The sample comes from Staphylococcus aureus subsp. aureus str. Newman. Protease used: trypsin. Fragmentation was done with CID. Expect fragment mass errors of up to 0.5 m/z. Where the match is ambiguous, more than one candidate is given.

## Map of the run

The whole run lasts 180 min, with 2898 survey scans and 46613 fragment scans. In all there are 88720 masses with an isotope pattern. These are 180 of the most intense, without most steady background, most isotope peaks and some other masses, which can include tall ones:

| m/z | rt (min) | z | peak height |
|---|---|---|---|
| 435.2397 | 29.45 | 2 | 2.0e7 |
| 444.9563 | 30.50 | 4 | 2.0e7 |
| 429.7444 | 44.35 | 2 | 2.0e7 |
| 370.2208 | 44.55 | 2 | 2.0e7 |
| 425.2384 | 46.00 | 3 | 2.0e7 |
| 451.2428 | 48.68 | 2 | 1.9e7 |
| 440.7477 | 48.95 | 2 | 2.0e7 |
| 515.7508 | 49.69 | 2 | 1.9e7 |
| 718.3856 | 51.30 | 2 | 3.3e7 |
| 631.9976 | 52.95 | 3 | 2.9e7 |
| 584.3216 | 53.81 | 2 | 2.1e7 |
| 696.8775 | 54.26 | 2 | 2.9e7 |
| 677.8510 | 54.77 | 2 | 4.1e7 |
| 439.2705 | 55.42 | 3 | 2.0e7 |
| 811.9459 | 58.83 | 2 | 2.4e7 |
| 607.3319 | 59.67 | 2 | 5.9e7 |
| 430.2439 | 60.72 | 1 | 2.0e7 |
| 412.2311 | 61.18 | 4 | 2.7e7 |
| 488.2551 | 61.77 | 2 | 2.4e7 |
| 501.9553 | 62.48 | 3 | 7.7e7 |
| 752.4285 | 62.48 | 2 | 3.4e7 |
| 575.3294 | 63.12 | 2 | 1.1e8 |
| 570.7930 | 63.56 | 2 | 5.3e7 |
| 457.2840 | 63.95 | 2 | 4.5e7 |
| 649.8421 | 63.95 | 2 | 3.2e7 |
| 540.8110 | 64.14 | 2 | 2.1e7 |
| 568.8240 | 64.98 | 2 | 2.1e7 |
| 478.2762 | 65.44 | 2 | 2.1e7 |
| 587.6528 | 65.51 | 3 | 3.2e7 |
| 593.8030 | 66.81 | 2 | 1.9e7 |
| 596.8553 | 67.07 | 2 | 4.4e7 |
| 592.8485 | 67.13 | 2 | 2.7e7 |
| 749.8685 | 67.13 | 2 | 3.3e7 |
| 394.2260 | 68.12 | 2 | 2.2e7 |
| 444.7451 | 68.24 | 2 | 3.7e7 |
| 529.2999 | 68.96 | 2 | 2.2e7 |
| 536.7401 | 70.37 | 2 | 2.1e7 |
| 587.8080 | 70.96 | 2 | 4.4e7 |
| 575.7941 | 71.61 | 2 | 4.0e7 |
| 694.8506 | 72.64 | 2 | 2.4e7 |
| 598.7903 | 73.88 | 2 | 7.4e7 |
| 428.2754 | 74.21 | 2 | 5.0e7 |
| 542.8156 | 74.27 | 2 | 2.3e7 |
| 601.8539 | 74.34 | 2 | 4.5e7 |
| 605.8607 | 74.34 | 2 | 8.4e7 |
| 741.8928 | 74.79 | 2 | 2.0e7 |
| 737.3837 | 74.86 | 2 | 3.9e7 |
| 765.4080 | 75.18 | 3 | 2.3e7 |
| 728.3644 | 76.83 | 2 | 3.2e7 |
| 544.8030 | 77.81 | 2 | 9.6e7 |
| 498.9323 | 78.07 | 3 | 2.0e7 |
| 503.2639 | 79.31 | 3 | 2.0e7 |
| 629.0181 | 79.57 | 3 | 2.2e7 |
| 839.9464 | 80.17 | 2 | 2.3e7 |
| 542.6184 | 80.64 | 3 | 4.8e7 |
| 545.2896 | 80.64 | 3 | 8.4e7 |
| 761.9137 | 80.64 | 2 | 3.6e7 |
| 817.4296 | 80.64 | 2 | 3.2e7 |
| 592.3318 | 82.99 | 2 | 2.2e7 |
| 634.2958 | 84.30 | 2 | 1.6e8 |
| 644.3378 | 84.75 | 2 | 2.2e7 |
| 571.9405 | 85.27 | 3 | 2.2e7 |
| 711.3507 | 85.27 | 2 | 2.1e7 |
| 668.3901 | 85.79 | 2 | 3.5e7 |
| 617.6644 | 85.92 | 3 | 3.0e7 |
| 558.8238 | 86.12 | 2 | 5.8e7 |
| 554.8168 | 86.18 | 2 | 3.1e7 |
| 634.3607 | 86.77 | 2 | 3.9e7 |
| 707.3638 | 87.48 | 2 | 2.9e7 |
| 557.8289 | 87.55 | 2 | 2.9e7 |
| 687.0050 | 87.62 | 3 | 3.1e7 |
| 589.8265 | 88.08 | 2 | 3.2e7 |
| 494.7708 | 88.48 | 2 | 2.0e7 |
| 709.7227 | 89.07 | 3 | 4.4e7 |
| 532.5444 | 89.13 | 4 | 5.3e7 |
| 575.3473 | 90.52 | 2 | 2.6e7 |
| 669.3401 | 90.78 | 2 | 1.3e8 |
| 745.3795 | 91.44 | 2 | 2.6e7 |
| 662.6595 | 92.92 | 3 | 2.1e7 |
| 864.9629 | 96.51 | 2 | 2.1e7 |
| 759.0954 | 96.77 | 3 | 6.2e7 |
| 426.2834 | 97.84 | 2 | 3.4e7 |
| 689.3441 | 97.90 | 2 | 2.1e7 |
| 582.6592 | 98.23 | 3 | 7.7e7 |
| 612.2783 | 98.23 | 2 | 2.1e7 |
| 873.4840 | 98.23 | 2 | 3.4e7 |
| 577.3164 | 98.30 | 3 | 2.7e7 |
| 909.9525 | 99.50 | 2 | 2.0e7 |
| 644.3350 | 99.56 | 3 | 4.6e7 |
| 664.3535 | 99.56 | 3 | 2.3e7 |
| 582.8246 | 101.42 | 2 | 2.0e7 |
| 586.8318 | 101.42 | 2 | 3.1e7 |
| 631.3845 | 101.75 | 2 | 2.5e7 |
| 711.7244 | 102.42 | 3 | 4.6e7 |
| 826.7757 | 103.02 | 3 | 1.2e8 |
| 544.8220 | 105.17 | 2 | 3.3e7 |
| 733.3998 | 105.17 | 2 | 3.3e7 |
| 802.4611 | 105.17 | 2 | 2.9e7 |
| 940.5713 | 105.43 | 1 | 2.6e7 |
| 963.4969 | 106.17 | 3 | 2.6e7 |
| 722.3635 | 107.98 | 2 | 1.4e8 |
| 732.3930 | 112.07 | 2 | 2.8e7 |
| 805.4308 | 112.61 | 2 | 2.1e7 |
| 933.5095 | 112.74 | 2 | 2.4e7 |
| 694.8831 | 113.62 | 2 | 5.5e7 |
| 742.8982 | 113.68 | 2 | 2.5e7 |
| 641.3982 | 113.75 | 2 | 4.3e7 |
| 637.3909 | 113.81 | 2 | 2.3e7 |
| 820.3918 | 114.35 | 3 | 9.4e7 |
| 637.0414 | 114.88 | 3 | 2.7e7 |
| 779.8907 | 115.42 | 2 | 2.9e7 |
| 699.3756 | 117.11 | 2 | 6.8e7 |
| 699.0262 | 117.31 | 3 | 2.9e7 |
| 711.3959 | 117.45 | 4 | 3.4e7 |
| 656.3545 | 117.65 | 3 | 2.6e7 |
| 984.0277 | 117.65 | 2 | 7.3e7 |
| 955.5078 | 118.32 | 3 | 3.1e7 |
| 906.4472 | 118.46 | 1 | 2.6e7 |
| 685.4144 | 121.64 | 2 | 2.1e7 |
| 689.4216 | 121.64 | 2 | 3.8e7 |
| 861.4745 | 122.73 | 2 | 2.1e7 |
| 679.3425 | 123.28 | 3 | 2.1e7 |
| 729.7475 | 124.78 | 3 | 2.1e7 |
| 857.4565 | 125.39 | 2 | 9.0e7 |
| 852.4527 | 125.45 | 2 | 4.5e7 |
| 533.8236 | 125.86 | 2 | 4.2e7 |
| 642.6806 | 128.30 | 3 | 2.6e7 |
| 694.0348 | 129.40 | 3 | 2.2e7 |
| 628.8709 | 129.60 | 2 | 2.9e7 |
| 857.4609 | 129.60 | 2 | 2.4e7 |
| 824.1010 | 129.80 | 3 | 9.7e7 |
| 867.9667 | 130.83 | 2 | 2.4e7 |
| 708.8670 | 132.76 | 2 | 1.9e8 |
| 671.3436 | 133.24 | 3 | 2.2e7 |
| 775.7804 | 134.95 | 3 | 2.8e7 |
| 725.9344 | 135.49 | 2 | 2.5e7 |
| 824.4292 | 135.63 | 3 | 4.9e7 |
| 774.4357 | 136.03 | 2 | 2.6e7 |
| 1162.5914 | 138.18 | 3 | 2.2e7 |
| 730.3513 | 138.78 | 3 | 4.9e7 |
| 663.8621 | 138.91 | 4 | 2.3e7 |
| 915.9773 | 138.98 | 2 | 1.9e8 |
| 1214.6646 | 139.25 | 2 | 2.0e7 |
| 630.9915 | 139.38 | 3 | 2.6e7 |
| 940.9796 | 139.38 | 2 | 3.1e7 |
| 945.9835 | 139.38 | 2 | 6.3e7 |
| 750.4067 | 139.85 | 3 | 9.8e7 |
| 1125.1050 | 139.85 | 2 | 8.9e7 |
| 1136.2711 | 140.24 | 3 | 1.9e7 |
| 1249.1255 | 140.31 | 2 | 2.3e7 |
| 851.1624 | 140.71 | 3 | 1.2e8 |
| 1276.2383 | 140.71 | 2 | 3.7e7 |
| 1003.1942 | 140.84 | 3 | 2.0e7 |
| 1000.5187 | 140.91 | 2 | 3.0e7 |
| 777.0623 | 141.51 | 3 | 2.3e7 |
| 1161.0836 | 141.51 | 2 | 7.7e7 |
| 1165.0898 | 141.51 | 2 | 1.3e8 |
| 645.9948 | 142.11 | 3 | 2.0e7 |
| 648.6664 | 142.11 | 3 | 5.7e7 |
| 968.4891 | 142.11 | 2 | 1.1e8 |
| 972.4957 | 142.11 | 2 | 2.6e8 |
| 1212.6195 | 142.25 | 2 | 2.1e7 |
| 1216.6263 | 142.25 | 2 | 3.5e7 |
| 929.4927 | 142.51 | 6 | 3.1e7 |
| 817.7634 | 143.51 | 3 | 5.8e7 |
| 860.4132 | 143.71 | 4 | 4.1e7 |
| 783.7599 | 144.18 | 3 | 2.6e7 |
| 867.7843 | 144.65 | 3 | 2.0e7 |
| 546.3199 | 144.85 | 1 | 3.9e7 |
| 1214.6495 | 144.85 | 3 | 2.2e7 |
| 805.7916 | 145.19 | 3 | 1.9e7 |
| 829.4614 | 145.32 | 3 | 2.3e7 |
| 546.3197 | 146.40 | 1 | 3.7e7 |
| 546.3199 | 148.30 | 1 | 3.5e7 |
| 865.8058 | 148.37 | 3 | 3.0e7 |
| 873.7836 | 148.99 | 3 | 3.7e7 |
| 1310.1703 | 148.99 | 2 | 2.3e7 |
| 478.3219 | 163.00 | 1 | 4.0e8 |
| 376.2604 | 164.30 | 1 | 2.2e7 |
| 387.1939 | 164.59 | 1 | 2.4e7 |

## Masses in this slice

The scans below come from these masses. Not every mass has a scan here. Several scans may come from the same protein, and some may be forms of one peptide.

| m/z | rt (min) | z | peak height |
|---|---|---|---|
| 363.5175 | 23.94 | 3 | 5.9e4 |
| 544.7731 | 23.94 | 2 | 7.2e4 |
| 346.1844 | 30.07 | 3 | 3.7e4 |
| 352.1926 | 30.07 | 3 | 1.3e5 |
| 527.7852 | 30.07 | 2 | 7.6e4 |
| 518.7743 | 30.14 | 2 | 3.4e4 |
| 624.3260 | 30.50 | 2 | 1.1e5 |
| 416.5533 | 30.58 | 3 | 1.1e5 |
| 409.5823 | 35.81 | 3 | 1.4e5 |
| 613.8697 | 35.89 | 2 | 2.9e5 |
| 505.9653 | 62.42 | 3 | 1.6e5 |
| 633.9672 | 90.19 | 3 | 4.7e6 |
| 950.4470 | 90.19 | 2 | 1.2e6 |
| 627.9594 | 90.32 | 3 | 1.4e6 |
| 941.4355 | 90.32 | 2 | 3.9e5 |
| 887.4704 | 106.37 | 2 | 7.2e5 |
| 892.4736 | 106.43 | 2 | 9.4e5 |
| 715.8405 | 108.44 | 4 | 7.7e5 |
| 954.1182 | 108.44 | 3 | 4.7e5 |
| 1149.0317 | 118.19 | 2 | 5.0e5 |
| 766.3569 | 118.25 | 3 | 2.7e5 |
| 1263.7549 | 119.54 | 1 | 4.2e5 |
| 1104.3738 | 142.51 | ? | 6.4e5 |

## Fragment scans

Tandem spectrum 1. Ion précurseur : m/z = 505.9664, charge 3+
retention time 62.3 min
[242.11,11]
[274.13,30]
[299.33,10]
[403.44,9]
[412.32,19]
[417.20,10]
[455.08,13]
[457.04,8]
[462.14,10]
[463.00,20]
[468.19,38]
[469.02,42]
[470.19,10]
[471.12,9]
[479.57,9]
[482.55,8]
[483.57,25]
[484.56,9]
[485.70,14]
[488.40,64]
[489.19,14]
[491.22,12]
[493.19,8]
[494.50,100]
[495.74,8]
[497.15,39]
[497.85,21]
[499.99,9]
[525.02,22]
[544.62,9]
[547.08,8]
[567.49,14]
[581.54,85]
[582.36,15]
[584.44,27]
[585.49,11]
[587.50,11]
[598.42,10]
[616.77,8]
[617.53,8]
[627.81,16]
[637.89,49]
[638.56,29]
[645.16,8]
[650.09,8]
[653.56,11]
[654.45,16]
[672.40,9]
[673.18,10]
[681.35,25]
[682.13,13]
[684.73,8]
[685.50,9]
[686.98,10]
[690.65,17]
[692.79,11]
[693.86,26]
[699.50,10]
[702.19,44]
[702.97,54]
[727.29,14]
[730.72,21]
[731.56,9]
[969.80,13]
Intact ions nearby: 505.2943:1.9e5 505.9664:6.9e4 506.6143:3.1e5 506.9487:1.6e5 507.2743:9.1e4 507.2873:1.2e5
Match: R[Label:13C(6)15N(4)]R[Label:13C(6)15N(4)]VDELTSALISK[Label:13C(6)15N(2)]
Est. probability: 0.98
Peaks accounted for:
242.11 y2
468.19 y4
274.13 b4²⁺
525.02 b9²⁺
581.54 b10²⁺
637.89 b11²⁺
681.35 b12²⁺

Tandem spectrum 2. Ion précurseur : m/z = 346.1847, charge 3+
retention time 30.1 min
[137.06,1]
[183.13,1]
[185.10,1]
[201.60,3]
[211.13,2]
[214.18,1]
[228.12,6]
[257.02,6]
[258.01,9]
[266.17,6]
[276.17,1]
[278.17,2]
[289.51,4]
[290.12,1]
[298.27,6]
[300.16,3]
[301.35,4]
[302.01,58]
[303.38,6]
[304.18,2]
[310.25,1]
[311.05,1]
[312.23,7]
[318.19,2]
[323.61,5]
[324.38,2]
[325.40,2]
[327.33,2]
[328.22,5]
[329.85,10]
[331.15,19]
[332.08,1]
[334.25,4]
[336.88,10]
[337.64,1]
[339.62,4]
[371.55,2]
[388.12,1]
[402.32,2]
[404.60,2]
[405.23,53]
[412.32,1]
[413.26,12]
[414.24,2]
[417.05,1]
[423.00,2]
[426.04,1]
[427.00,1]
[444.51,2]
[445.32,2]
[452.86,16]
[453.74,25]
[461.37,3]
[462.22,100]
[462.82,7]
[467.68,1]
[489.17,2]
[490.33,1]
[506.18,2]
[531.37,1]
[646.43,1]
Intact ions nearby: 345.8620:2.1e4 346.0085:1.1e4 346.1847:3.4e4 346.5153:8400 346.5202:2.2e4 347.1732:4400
Match: INYDEVRK
Est. probability: 0.99
Peaks accounted for:
303.38 y2
266.17 y4²⁺
323.61 y5²⁺
405.23 y6²⁺
462.22 y7²⁺
228.12 b2
506.18 b4
318.19 b5²⁺

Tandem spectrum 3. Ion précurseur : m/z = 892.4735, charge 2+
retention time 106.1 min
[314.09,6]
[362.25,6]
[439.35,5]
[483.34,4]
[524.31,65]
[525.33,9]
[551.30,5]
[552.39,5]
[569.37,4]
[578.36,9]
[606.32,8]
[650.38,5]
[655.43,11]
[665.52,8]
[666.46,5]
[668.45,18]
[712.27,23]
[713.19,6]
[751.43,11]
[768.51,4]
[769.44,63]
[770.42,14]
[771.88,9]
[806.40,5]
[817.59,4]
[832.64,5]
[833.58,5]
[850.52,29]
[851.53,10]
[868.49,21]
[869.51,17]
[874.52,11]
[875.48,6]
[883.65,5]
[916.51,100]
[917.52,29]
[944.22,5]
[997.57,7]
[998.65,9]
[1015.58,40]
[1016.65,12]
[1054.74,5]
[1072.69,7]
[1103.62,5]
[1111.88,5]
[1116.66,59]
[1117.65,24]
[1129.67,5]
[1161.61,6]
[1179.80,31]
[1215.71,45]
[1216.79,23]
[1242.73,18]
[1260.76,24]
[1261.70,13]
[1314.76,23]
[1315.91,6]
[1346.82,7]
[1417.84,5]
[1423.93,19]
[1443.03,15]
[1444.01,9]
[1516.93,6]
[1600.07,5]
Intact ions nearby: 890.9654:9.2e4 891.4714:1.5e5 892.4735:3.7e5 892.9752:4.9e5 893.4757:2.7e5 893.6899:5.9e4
Match: GQGVQVVTVFGGMPIER[Label:13C(6)15N(4)]
Est. probability: 0.99
Peaks accounted for:
524.31 y4
655.43 y5
712.27 y6
916.51 y8
1015.58 y9
1116.66 y10
1215.71 y11
1314.76 y12
569.37 b6
668.45 b7
868.49 b9
1072.69 b11
1129.67 b12
1260.76 b13
1600.07 b16
551.30 b6-H2O
552.39 b6-NH3
650.38 b7-H2O
850.52 b9-H2O
998.65 b10-NH3
1054.74 b11-H2O
1242.73 b13-H2O
751.43 b8-H2O or y7-H2O
769.44 y7 or b8
883.65 precursor-H2O²⁺
525.33 y4 isotope
713.19 y6 isotope
917.52 y8 isotope
1016.65 y9 isotope
1117.65 y10 isotope
1216.79 y11 isotope
1261.70 b13 isotope
1315.91 y12 isotope

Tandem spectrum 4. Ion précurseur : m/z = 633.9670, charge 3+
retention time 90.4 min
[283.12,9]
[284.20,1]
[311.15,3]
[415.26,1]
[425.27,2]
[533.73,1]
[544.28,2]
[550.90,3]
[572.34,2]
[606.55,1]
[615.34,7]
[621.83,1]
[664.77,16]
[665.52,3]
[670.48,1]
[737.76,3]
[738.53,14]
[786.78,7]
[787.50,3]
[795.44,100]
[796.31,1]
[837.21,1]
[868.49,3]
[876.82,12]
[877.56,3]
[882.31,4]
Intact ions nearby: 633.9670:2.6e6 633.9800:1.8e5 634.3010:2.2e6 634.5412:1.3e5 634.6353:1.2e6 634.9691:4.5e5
Match: FYNFVEYGVDK[Label:13C(6)15N(2)]DTER[Label:13C(6)15N(4)]
Est. probability: 0.99
Peaks accounted for:
550.90 y9²⁺
615.34 y10²⁺
664.77 y11²⁺
738.53 y12²⁺
795.44 y13²⁺
876.82 y14²⁺
311.15 b2
425.27 b3
572.34 b4
283.12 a2

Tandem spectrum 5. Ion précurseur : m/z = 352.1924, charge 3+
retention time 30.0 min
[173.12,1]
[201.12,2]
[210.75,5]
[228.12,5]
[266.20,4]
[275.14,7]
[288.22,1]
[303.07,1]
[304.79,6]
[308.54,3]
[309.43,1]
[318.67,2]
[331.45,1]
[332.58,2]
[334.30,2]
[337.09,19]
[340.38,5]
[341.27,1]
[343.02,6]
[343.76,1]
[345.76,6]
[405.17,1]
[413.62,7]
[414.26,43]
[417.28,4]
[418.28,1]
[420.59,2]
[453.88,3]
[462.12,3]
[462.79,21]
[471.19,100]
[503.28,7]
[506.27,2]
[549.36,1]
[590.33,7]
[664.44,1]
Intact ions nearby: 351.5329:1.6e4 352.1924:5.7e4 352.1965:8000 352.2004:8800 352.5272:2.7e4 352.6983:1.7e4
Against scan 2, the neutral mass is about 18.02 Da heavier. The peaks in common include that scan's b2 and b4. Moved by the same mass, divided by the ion's charge: that scan's y4²⁺ to 275.14, y6²⁺ to 414.26, y7²⁺ to 471.19.
Match: INYDEVR[Label:13C(6)15N(4)]K[Label:13C(6)15N(2)]
Est. probability: 0.99
Peaks accounted for:
210.75 y3²⁺
275.14 y4²⁺
414.26 y6²⁺
471.19 y7²⁺
228.12 b2
506.27 b4

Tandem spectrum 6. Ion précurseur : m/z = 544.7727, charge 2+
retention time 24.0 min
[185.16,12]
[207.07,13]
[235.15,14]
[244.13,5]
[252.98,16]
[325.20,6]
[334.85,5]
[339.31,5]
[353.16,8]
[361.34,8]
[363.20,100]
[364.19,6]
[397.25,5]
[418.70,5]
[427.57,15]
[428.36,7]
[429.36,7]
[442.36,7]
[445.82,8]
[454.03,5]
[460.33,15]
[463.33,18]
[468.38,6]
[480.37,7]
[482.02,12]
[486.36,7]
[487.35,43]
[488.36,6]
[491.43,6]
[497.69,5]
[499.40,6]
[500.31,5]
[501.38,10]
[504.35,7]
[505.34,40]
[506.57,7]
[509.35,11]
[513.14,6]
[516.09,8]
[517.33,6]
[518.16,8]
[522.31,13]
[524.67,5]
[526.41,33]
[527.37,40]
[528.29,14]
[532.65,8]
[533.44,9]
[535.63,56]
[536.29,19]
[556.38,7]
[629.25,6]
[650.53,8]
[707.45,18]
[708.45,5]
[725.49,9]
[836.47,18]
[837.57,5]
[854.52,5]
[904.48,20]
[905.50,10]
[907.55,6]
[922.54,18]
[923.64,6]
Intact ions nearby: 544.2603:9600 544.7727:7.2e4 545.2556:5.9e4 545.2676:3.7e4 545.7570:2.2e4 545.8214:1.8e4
Match: YAEGYPGR[Label:13C(6)15N(4)]R[Label:13C(6)15N(4)]
Est. probability: 0.99
Peaks accounted for:
185.16 y1
505.34 y4
334.85 y5²⁺
725.49 y6
363.20 y6²⁺
854.52 y7
463.33 y8²⁺
235.15 b2
364.19 b3
904.48 b8
707.45 y6-H2O
836.47 y7-H2O
907.55 y8-H2O
207.07 a2
535.63 precursor-H2O²⁺
837.57 y7-H2O isotope
905.50 b8 isotope

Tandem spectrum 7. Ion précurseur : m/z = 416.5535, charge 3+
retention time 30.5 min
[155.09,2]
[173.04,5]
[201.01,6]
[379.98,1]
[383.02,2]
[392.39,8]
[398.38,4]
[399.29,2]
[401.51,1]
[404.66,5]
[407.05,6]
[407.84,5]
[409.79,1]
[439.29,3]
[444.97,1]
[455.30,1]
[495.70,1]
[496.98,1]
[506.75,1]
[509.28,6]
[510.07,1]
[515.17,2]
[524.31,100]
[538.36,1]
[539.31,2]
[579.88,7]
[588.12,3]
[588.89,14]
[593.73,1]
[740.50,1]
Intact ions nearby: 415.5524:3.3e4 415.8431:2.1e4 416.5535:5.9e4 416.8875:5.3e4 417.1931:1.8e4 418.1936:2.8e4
Match: AEGLHGDITQAK[Label:13C(6)15N(2)]
Est. probability: 0.99
Peaks accounted for:
155.09 y1
524.31 y10²⁺
588.89 y11²⁺
201.01 b2
579.88 y11-H2O²⁺
173.04 a2

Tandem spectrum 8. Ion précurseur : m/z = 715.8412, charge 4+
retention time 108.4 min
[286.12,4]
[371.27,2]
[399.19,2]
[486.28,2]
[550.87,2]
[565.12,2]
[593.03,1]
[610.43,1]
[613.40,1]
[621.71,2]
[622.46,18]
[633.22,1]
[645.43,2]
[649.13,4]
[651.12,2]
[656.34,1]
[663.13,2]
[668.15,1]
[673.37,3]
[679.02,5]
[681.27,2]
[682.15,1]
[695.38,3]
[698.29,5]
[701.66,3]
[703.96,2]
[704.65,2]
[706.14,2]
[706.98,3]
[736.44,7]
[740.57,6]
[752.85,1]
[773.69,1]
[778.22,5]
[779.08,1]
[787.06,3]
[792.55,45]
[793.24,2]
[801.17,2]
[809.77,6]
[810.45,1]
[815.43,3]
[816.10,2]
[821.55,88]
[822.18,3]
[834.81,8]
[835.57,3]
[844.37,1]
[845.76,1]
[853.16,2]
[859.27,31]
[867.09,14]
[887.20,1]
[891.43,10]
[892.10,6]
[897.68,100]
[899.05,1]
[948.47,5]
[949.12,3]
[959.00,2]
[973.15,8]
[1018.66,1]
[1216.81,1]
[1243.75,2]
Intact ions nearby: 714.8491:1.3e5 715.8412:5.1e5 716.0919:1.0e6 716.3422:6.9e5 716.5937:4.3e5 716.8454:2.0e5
Match: GLDISGVSHVYNFDIPQDTESYTHR[Label:13C(6)15N(4)]
Est. probability: 0.99
Peaks accounted for:
673.37 y5
679.02 y11²⁺
736.44 y12²⁺
867.09 y14²⁺
740.57 y18³⁺
792.55 y20³⁺
821.55 y21³⁺
859.27 y22³⁺
897.68 y23³⁺
286.12 b3
695.38 b13²⁺
891.43 y23-H2O³⁺

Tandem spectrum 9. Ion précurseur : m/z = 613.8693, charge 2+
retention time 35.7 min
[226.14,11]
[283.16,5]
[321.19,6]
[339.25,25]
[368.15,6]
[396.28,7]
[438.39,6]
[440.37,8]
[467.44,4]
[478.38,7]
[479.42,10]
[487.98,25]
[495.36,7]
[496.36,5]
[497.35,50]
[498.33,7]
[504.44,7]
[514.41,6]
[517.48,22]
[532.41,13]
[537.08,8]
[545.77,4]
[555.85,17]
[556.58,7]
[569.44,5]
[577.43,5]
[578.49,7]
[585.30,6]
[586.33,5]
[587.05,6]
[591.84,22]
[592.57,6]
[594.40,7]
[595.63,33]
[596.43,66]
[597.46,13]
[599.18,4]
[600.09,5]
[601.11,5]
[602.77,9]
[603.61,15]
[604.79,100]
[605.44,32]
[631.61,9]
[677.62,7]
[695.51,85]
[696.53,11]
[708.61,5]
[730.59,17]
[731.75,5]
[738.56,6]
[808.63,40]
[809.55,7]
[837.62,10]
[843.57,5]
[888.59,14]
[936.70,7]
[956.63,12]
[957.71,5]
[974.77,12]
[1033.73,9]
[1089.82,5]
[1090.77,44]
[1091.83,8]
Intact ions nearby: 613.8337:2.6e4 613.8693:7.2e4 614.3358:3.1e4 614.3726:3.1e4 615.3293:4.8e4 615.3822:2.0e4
Match: K[Label:13C(6)15N(2)]GPQIVVGTPGR[Label:13C(6)15N(4)]
Est. probability: 0.99
Peaks accounted for:
339.25 y3
440.37 y4
497.35 y5
596.43 y6
695.51 y7
808.63 y8
936.70 y9
1033.73 y10
517.48 y10²⁺
1090.77 y11
532.41 b5
631.61 b6
730.59 b7
888.59 b9
321.19 y3-H2O
479.42 y5-H2O
578.49 y6-H2O
537.08 y11-H2O²⁺
514.41 b5-H2O
504.44 a5
604.79 precursor-H2O²⁺
498.33 y5 isotope
597.46 y6 isotope
696.53 y7 isotope
731.75 b7 isotope
809.55 y8 isotope
1091.83 y11 isotope

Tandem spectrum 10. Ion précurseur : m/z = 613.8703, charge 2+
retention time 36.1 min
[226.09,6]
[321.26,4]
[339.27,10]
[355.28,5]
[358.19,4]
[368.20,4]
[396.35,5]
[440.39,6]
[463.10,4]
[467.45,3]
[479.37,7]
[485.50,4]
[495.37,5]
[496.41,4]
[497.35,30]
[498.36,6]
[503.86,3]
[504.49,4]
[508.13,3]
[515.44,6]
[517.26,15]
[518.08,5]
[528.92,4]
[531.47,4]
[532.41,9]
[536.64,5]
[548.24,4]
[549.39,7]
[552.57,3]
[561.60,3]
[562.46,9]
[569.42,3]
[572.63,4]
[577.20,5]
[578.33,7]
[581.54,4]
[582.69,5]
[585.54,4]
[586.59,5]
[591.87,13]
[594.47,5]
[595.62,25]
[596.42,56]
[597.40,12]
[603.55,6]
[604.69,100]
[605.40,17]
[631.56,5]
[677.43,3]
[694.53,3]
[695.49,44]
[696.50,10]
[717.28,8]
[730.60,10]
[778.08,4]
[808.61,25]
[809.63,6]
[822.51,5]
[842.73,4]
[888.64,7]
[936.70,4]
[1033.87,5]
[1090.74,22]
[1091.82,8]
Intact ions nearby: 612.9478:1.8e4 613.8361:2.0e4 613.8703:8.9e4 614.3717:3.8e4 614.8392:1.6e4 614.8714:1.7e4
Same precursor as scan 9 and at about the same time. Shared peaks include scan 9's y4, y5, y6, y7, y8, y9, y10²⁺ and y11.
Match: K[Label:13C(6)15N(2)]GPQIVVGTPGR[Label:13C(6)15N(4)]
Est. probability: 0.99
Peaks accounted for:
339.27 y3
440.39 y4
497.35 y5
596.42 y6
695.49 y7
808.61 y8
936.70 y9
517.26 y10²⁺
1090.74 y11
532.41 b5
631.56 b6
730.60 b7
888.64 b9
321.26 y3-H2O
479.37 y5-H2O
578.33 y6-H2O
677.43 y7-H2O
515.44 b5-NH3
504.49 a5
604.69 precursor-H2O²⁺
498.36 y5 isotope
597.40 y6 isotope
696.50 y7 isotope
809.63 y8 isotope
1091.82 y11 isotope

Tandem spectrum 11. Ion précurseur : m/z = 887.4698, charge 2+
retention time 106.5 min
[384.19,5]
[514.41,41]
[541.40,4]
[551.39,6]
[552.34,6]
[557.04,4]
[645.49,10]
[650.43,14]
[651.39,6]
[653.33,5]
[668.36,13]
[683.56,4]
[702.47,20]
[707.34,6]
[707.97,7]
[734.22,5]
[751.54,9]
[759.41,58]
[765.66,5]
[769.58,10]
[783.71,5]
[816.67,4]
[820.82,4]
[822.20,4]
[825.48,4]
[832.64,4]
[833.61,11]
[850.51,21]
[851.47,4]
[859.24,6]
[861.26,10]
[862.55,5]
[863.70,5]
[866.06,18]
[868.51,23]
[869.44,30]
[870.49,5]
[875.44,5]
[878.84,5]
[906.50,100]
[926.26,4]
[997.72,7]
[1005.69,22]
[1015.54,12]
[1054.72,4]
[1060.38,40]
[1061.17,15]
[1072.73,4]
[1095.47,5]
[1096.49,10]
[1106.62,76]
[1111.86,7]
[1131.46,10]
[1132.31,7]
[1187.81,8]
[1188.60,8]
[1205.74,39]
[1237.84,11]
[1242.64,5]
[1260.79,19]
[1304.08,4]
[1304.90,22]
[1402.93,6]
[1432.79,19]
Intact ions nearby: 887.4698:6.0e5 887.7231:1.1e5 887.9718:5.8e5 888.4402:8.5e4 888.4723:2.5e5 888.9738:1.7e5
Compared with scan 3, this peptide measures about 10.01 Da lighter. The peaks in common include that scan's b7, b9, b11 and b13. Shifted by that mass: that scan's y4 to 514.41, y5 to 645.49, y6 to 702.47, y8 to 906.50, y9 to 1005.69.
Match: GQGVQVVTVFGGMPIER
Est. probability: 0.99
Peaks accounted for:
514.41 y4
645.49 y5
702.47 y6
759.41 y7
906.50 y8
1005.69 y9
1106.62 y10
1205.74 y11
1304.90 y12
1432.79 y13
859.24 y16²⁺
668.36 b7
769.58 b8
868.51 b9
1015.54 b10
1072.73 b11
1260.79 b13
1187.81 y11-H2O
551.39 b6-H2O
552.34 b6-NH3
650.43 b7-H2O
751.54 b8-H2O
850.51 b9-H2O
997.72 b10-H2O
1054.72 b11-H2O
1111.86 b12-H2O
1242.64 b13-H2O
541.40 a6

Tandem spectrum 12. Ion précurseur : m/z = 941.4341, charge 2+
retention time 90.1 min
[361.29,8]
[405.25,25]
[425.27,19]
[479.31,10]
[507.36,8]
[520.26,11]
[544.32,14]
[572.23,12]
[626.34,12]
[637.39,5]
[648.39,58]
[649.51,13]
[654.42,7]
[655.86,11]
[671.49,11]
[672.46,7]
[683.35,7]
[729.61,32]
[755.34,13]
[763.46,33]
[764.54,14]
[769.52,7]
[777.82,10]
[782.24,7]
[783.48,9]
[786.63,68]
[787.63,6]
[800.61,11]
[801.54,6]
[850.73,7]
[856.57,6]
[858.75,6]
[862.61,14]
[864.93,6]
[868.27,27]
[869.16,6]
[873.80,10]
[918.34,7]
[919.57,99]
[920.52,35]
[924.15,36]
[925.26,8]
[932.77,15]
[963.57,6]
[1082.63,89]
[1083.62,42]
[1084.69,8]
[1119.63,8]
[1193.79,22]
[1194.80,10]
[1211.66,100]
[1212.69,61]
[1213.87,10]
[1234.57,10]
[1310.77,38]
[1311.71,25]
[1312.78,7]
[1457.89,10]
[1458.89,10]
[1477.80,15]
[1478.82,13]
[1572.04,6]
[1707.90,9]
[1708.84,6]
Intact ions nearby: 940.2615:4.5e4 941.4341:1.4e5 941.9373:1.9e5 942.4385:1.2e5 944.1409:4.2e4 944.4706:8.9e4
Against scan 4, the neutral mass is about 18.03 Da lighter. Shared peaks include scan 4's b3 and b4. Moved by the same mass, divided by the ion's charge: scan 4's y11²⁺ to 655.86, y12²⁺ to 729.61, y13²⁺ to 786.63, y14²⁺ to 868.27.
Match: FYNFVEYGVDKDTER
Est. probability: 0.99
Peaks accounted for:
405.25 y3
520.26 y4
648.39 y5
763.46 y6
862.61 y7
919.57 y8
1082.63 y9
1211.66 y10
1310.77 y11
655.86 y11²⁺
1457.89 y12
729.61 y12²⁺
786.63 y13²⁺
868.27 y14²⁺
425.27 b3
572.23 b4
671.49 b5
800.61 b6
963.57 b7
1119.63 b9
1234.57 b10
1477.80 b12
1707.90 b14
654.42 b5-NH3
783.48 b6-NH3
544.32 a4
932.77 precursor-H2O²⁺
649.51 y5 isotope
764.54 y6 isotope
801.54 b6 isotope
920.52 y8 isotope
1083.62 y9 isotope
1212.69 y10 isotope
1311.71 y11 isotope
1458.89 y12 isotope
1478.82 b12 isotope
1708.84 b14 isotope

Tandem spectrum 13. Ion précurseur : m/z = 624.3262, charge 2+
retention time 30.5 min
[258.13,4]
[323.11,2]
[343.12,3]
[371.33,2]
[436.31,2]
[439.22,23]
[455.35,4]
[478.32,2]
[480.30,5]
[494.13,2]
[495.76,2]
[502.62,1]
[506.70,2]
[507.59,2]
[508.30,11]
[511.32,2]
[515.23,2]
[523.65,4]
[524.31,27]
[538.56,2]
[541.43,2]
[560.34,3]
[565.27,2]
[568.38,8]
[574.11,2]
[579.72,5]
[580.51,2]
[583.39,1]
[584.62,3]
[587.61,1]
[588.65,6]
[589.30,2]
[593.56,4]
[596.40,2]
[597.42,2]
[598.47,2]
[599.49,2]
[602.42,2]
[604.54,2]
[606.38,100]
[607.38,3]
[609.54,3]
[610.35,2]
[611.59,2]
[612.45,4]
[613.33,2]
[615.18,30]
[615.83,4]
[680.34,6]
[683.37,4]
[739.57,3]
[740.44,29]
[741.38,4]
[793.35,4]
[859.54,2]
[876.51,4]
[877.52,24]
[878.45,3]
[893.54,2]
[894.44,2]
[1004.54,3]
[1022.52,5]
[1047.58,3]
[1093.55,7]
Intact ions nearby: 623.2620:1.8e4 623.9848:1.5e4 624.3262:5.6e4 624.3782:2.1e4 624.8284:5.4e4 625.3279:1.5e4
Match: AEGLHGDITQAK[Label:13C(6)15N(2)]
Est. probability: 0.99
Peaks accounted for:
455.35 y4
568.38 y5
683.37 y6
740.44 y7
877.52 y8
439.22 y8²⁺
1047.58 y10
524.31 y10²⁺
258.13 b3
508.30 b5
565.27 b6
680.34 b7
793.35 b8
894.44 b9
1022.52 b10
1093.55 b11
859.54 y8-H2O
876.51 b9-H2O
1004.54 b10-H2O
480.30 a5
615.18 precursor-H2O²⁺
741.38 y7 isotope
878.45 y8 isotope

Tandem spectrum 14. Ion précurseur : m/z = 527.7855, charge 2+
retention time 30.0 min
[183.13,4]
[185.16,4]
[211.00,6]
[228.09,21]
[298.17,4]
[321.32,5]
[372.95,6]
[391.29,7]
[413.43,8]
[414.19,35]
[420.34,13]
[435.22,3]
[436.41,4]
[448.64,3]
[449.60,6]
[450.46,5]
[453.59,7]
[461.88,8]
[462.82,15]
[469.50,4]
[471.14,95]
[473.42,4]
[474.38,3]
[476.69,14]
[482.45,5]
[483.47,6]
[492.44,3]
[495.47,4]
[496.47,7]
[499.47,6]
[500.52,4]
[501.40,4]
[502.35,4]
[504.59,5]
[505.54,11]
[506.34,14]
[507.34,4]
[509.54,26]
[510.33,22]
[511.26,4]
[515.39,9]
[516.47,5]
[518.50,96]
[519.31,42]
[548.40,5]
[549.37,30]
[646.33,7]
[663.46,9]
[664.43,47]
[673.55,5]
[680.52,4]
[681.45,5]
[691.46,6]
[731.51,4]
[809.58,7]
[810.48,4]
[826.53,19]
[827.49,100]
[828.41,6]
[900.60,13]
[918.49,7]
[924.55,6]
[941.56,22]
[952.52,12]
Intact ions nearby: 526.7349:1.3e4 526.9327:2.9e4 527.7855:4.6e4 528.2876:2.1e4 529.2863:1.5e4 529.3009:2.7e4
Same neutral mass as scan 5, at another charge and at about the same time. The peaks in common include that scan's b2, b4, y6²⁺ and y7²⁺.
Match: INYDEVR[Label:13C(6)15N(4)]K[Label:13C(6)15N(2)]
Est. probability: 0.99
Peaks accounted for:
321.32 y2
420.34 y3
549.37 y4
664.43 y5
827.49 y6
414.19 y6²⁺
941.56 y7
471.14 y7²⁺
228.09 b2
391.29 b3
506.34 b4
900.60 b7
646.33 y5-H2O
924.55 y7-NH3
518.50 precursor-H2O²⁺
507.34 b4 isotope
828.41 y6 isotope

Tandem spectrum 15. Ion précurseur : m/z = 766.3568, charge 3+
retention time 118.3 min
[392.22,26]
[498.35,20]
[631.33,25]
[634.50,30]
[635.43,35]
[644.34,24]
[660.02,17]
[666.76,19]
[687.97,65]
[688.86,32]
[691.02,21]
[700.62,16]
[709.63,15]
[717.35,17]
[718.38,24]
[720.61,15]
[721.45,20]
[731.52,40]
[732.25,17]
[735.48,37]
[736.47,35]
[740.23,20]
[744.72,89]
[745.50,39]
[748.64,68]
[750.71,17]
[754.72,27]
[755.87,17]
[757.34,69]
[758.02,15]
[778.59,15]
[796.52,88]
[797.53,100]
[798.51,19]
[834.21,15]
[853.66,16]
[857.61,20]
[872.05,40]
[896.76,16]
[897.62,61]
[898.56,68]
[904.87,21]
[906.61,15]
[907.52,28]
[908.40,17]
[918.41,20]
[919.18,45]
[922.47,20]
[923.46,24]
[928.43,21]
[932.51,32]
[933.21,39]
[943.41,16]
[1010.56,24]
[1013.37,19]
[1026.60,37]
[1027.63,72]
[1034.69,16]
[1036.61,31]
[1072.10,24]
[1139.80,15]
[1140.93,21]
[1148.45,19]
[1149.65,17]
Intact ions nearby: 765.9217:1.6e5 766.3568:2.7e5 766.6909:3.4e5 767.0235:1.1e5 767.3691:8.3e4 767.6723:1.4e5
Match: TMNNEMSDPQIEEFYTIVK[Label:13C(6)15N(2)]
Est. probability: 0.99
Peaks accounted for:
778.59 y6
907.52 y7
1036.61 y8
687.97 y11²⁺
919.18 y15²⁺
721.45 b6
923.46 b8
1148.45 b10
834.21 b14²⁺
1072.10 b18²⁺
631.33 y5 or b11²⁺
908.40 y7 isotope

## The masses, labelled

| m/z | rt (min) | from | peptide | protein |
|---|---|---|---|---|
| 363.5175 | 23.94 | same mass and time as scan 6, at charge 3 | YAEGYPGR[Label:13C(6)15N(4)]R[Label:13C(6)15N(4)] | glyA |
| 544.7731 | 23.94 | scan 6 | YAEGYPGR[Label:13C(6)15N(4)]R[Label:13C(6)15N(4)] | glyA |
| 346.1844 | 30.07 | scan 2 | INYDEVRK | glyA |
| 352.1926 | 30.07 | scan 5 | INYDEVR[Label:13C(6)15N(4)]K[Label:13C(6)15N(2)] | glyA |
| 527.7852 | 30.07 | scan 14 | INYDEVR[Label:13C(6)15N(4)]K[Label:13C(6)15N(2)] | glyA |
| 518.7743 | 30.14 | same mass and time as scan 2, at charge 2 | INYDEVRK | glyA |
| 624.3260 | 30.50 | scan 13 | AEGLHGDITQAK[Label:13C(6)15N(2)] | cshA |
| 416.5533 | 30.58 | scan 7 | AEGLHGDITQAK[Label:13C(6)15N(2)] | cshA |
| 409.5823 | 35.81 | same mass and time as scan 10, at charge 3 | K[Label:13C(6)15N(2)]GPQIVVGTPGR[Label:13C(6)15N(4)] | cshA |
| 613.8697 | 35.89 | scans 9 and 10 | K[Label:13C(6)15N(2)]GPQIVVGTPGR[Label:13C(6)15N(4)] | cshA |
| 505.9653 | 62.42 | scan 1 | R[Label:13C(6)15N(4)]R[Label:13C(6)15N(4)]VDELTSALISK[Label:13C(6)15N(2)] | cshA |
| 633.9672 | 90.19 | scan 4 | FYNFVEYGVDK[Label:13C(6)15N(2)]DTER[Label:13C(6)15N(4)] | glyA |
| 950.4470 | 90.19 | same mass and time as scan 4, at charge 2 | FYNFVEYGVDK[Label:13C(6)15N(2)]DTER[Label:13C(6)15N(4)] | glyA |
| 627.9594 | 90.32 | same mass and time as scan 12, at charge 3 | FYNFVEYGVDKDTER | glyA |
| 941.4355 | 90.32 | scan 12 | FYNFVEYGVDKDTER | glyA |
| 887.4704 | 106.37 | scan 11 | GQGVQVVTVFGGMPIER | cshA |
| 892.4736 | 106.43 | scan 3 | GQGVQVVTVFGGMPIER[Label:13C(6)15N(4)] | cshA |
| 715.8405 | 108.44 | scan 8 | GLDISGVSHVYNFDIPQDTESYTHR[Label:13C(6)15N(4)] | cshA |
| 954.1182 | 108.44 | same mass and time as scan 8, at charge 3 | GLDISGVSHVYNFDIPQDTESYTHR[Label:13C(6)15N(4)] | cshA |
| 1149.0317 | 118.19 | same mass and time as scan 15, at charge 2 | TMNNEMSDPQIEEFYTIVK[Label:13C(6)15N(2)] | cshA |
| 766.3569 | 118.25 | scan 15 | TMNNEMSDPQIEEFYTIVK[Label:13C(6)15N(2)] | cshA |
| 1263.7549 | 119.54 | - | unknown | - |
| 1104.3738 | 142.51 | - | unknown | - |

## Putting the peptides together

- Scans 1, 3, 7, 8, 9, 10, 11, 13 and 15: 6 peptides of DEAD-box ATP-dependent RNA helicase CshA (cshA, Q99SH6). These scans cover residues 95-111, 118-129, 205-223, 251-263, 267-278 and 303-327 of its 506 residues.
- Scans 2, 4, 5, 6, 12 and 14: 3 peptides of Serine hydroxymethyltransferase (glyA, A6QIV7). These scans cover residues 51-59 and 135-157 of its 412 residues.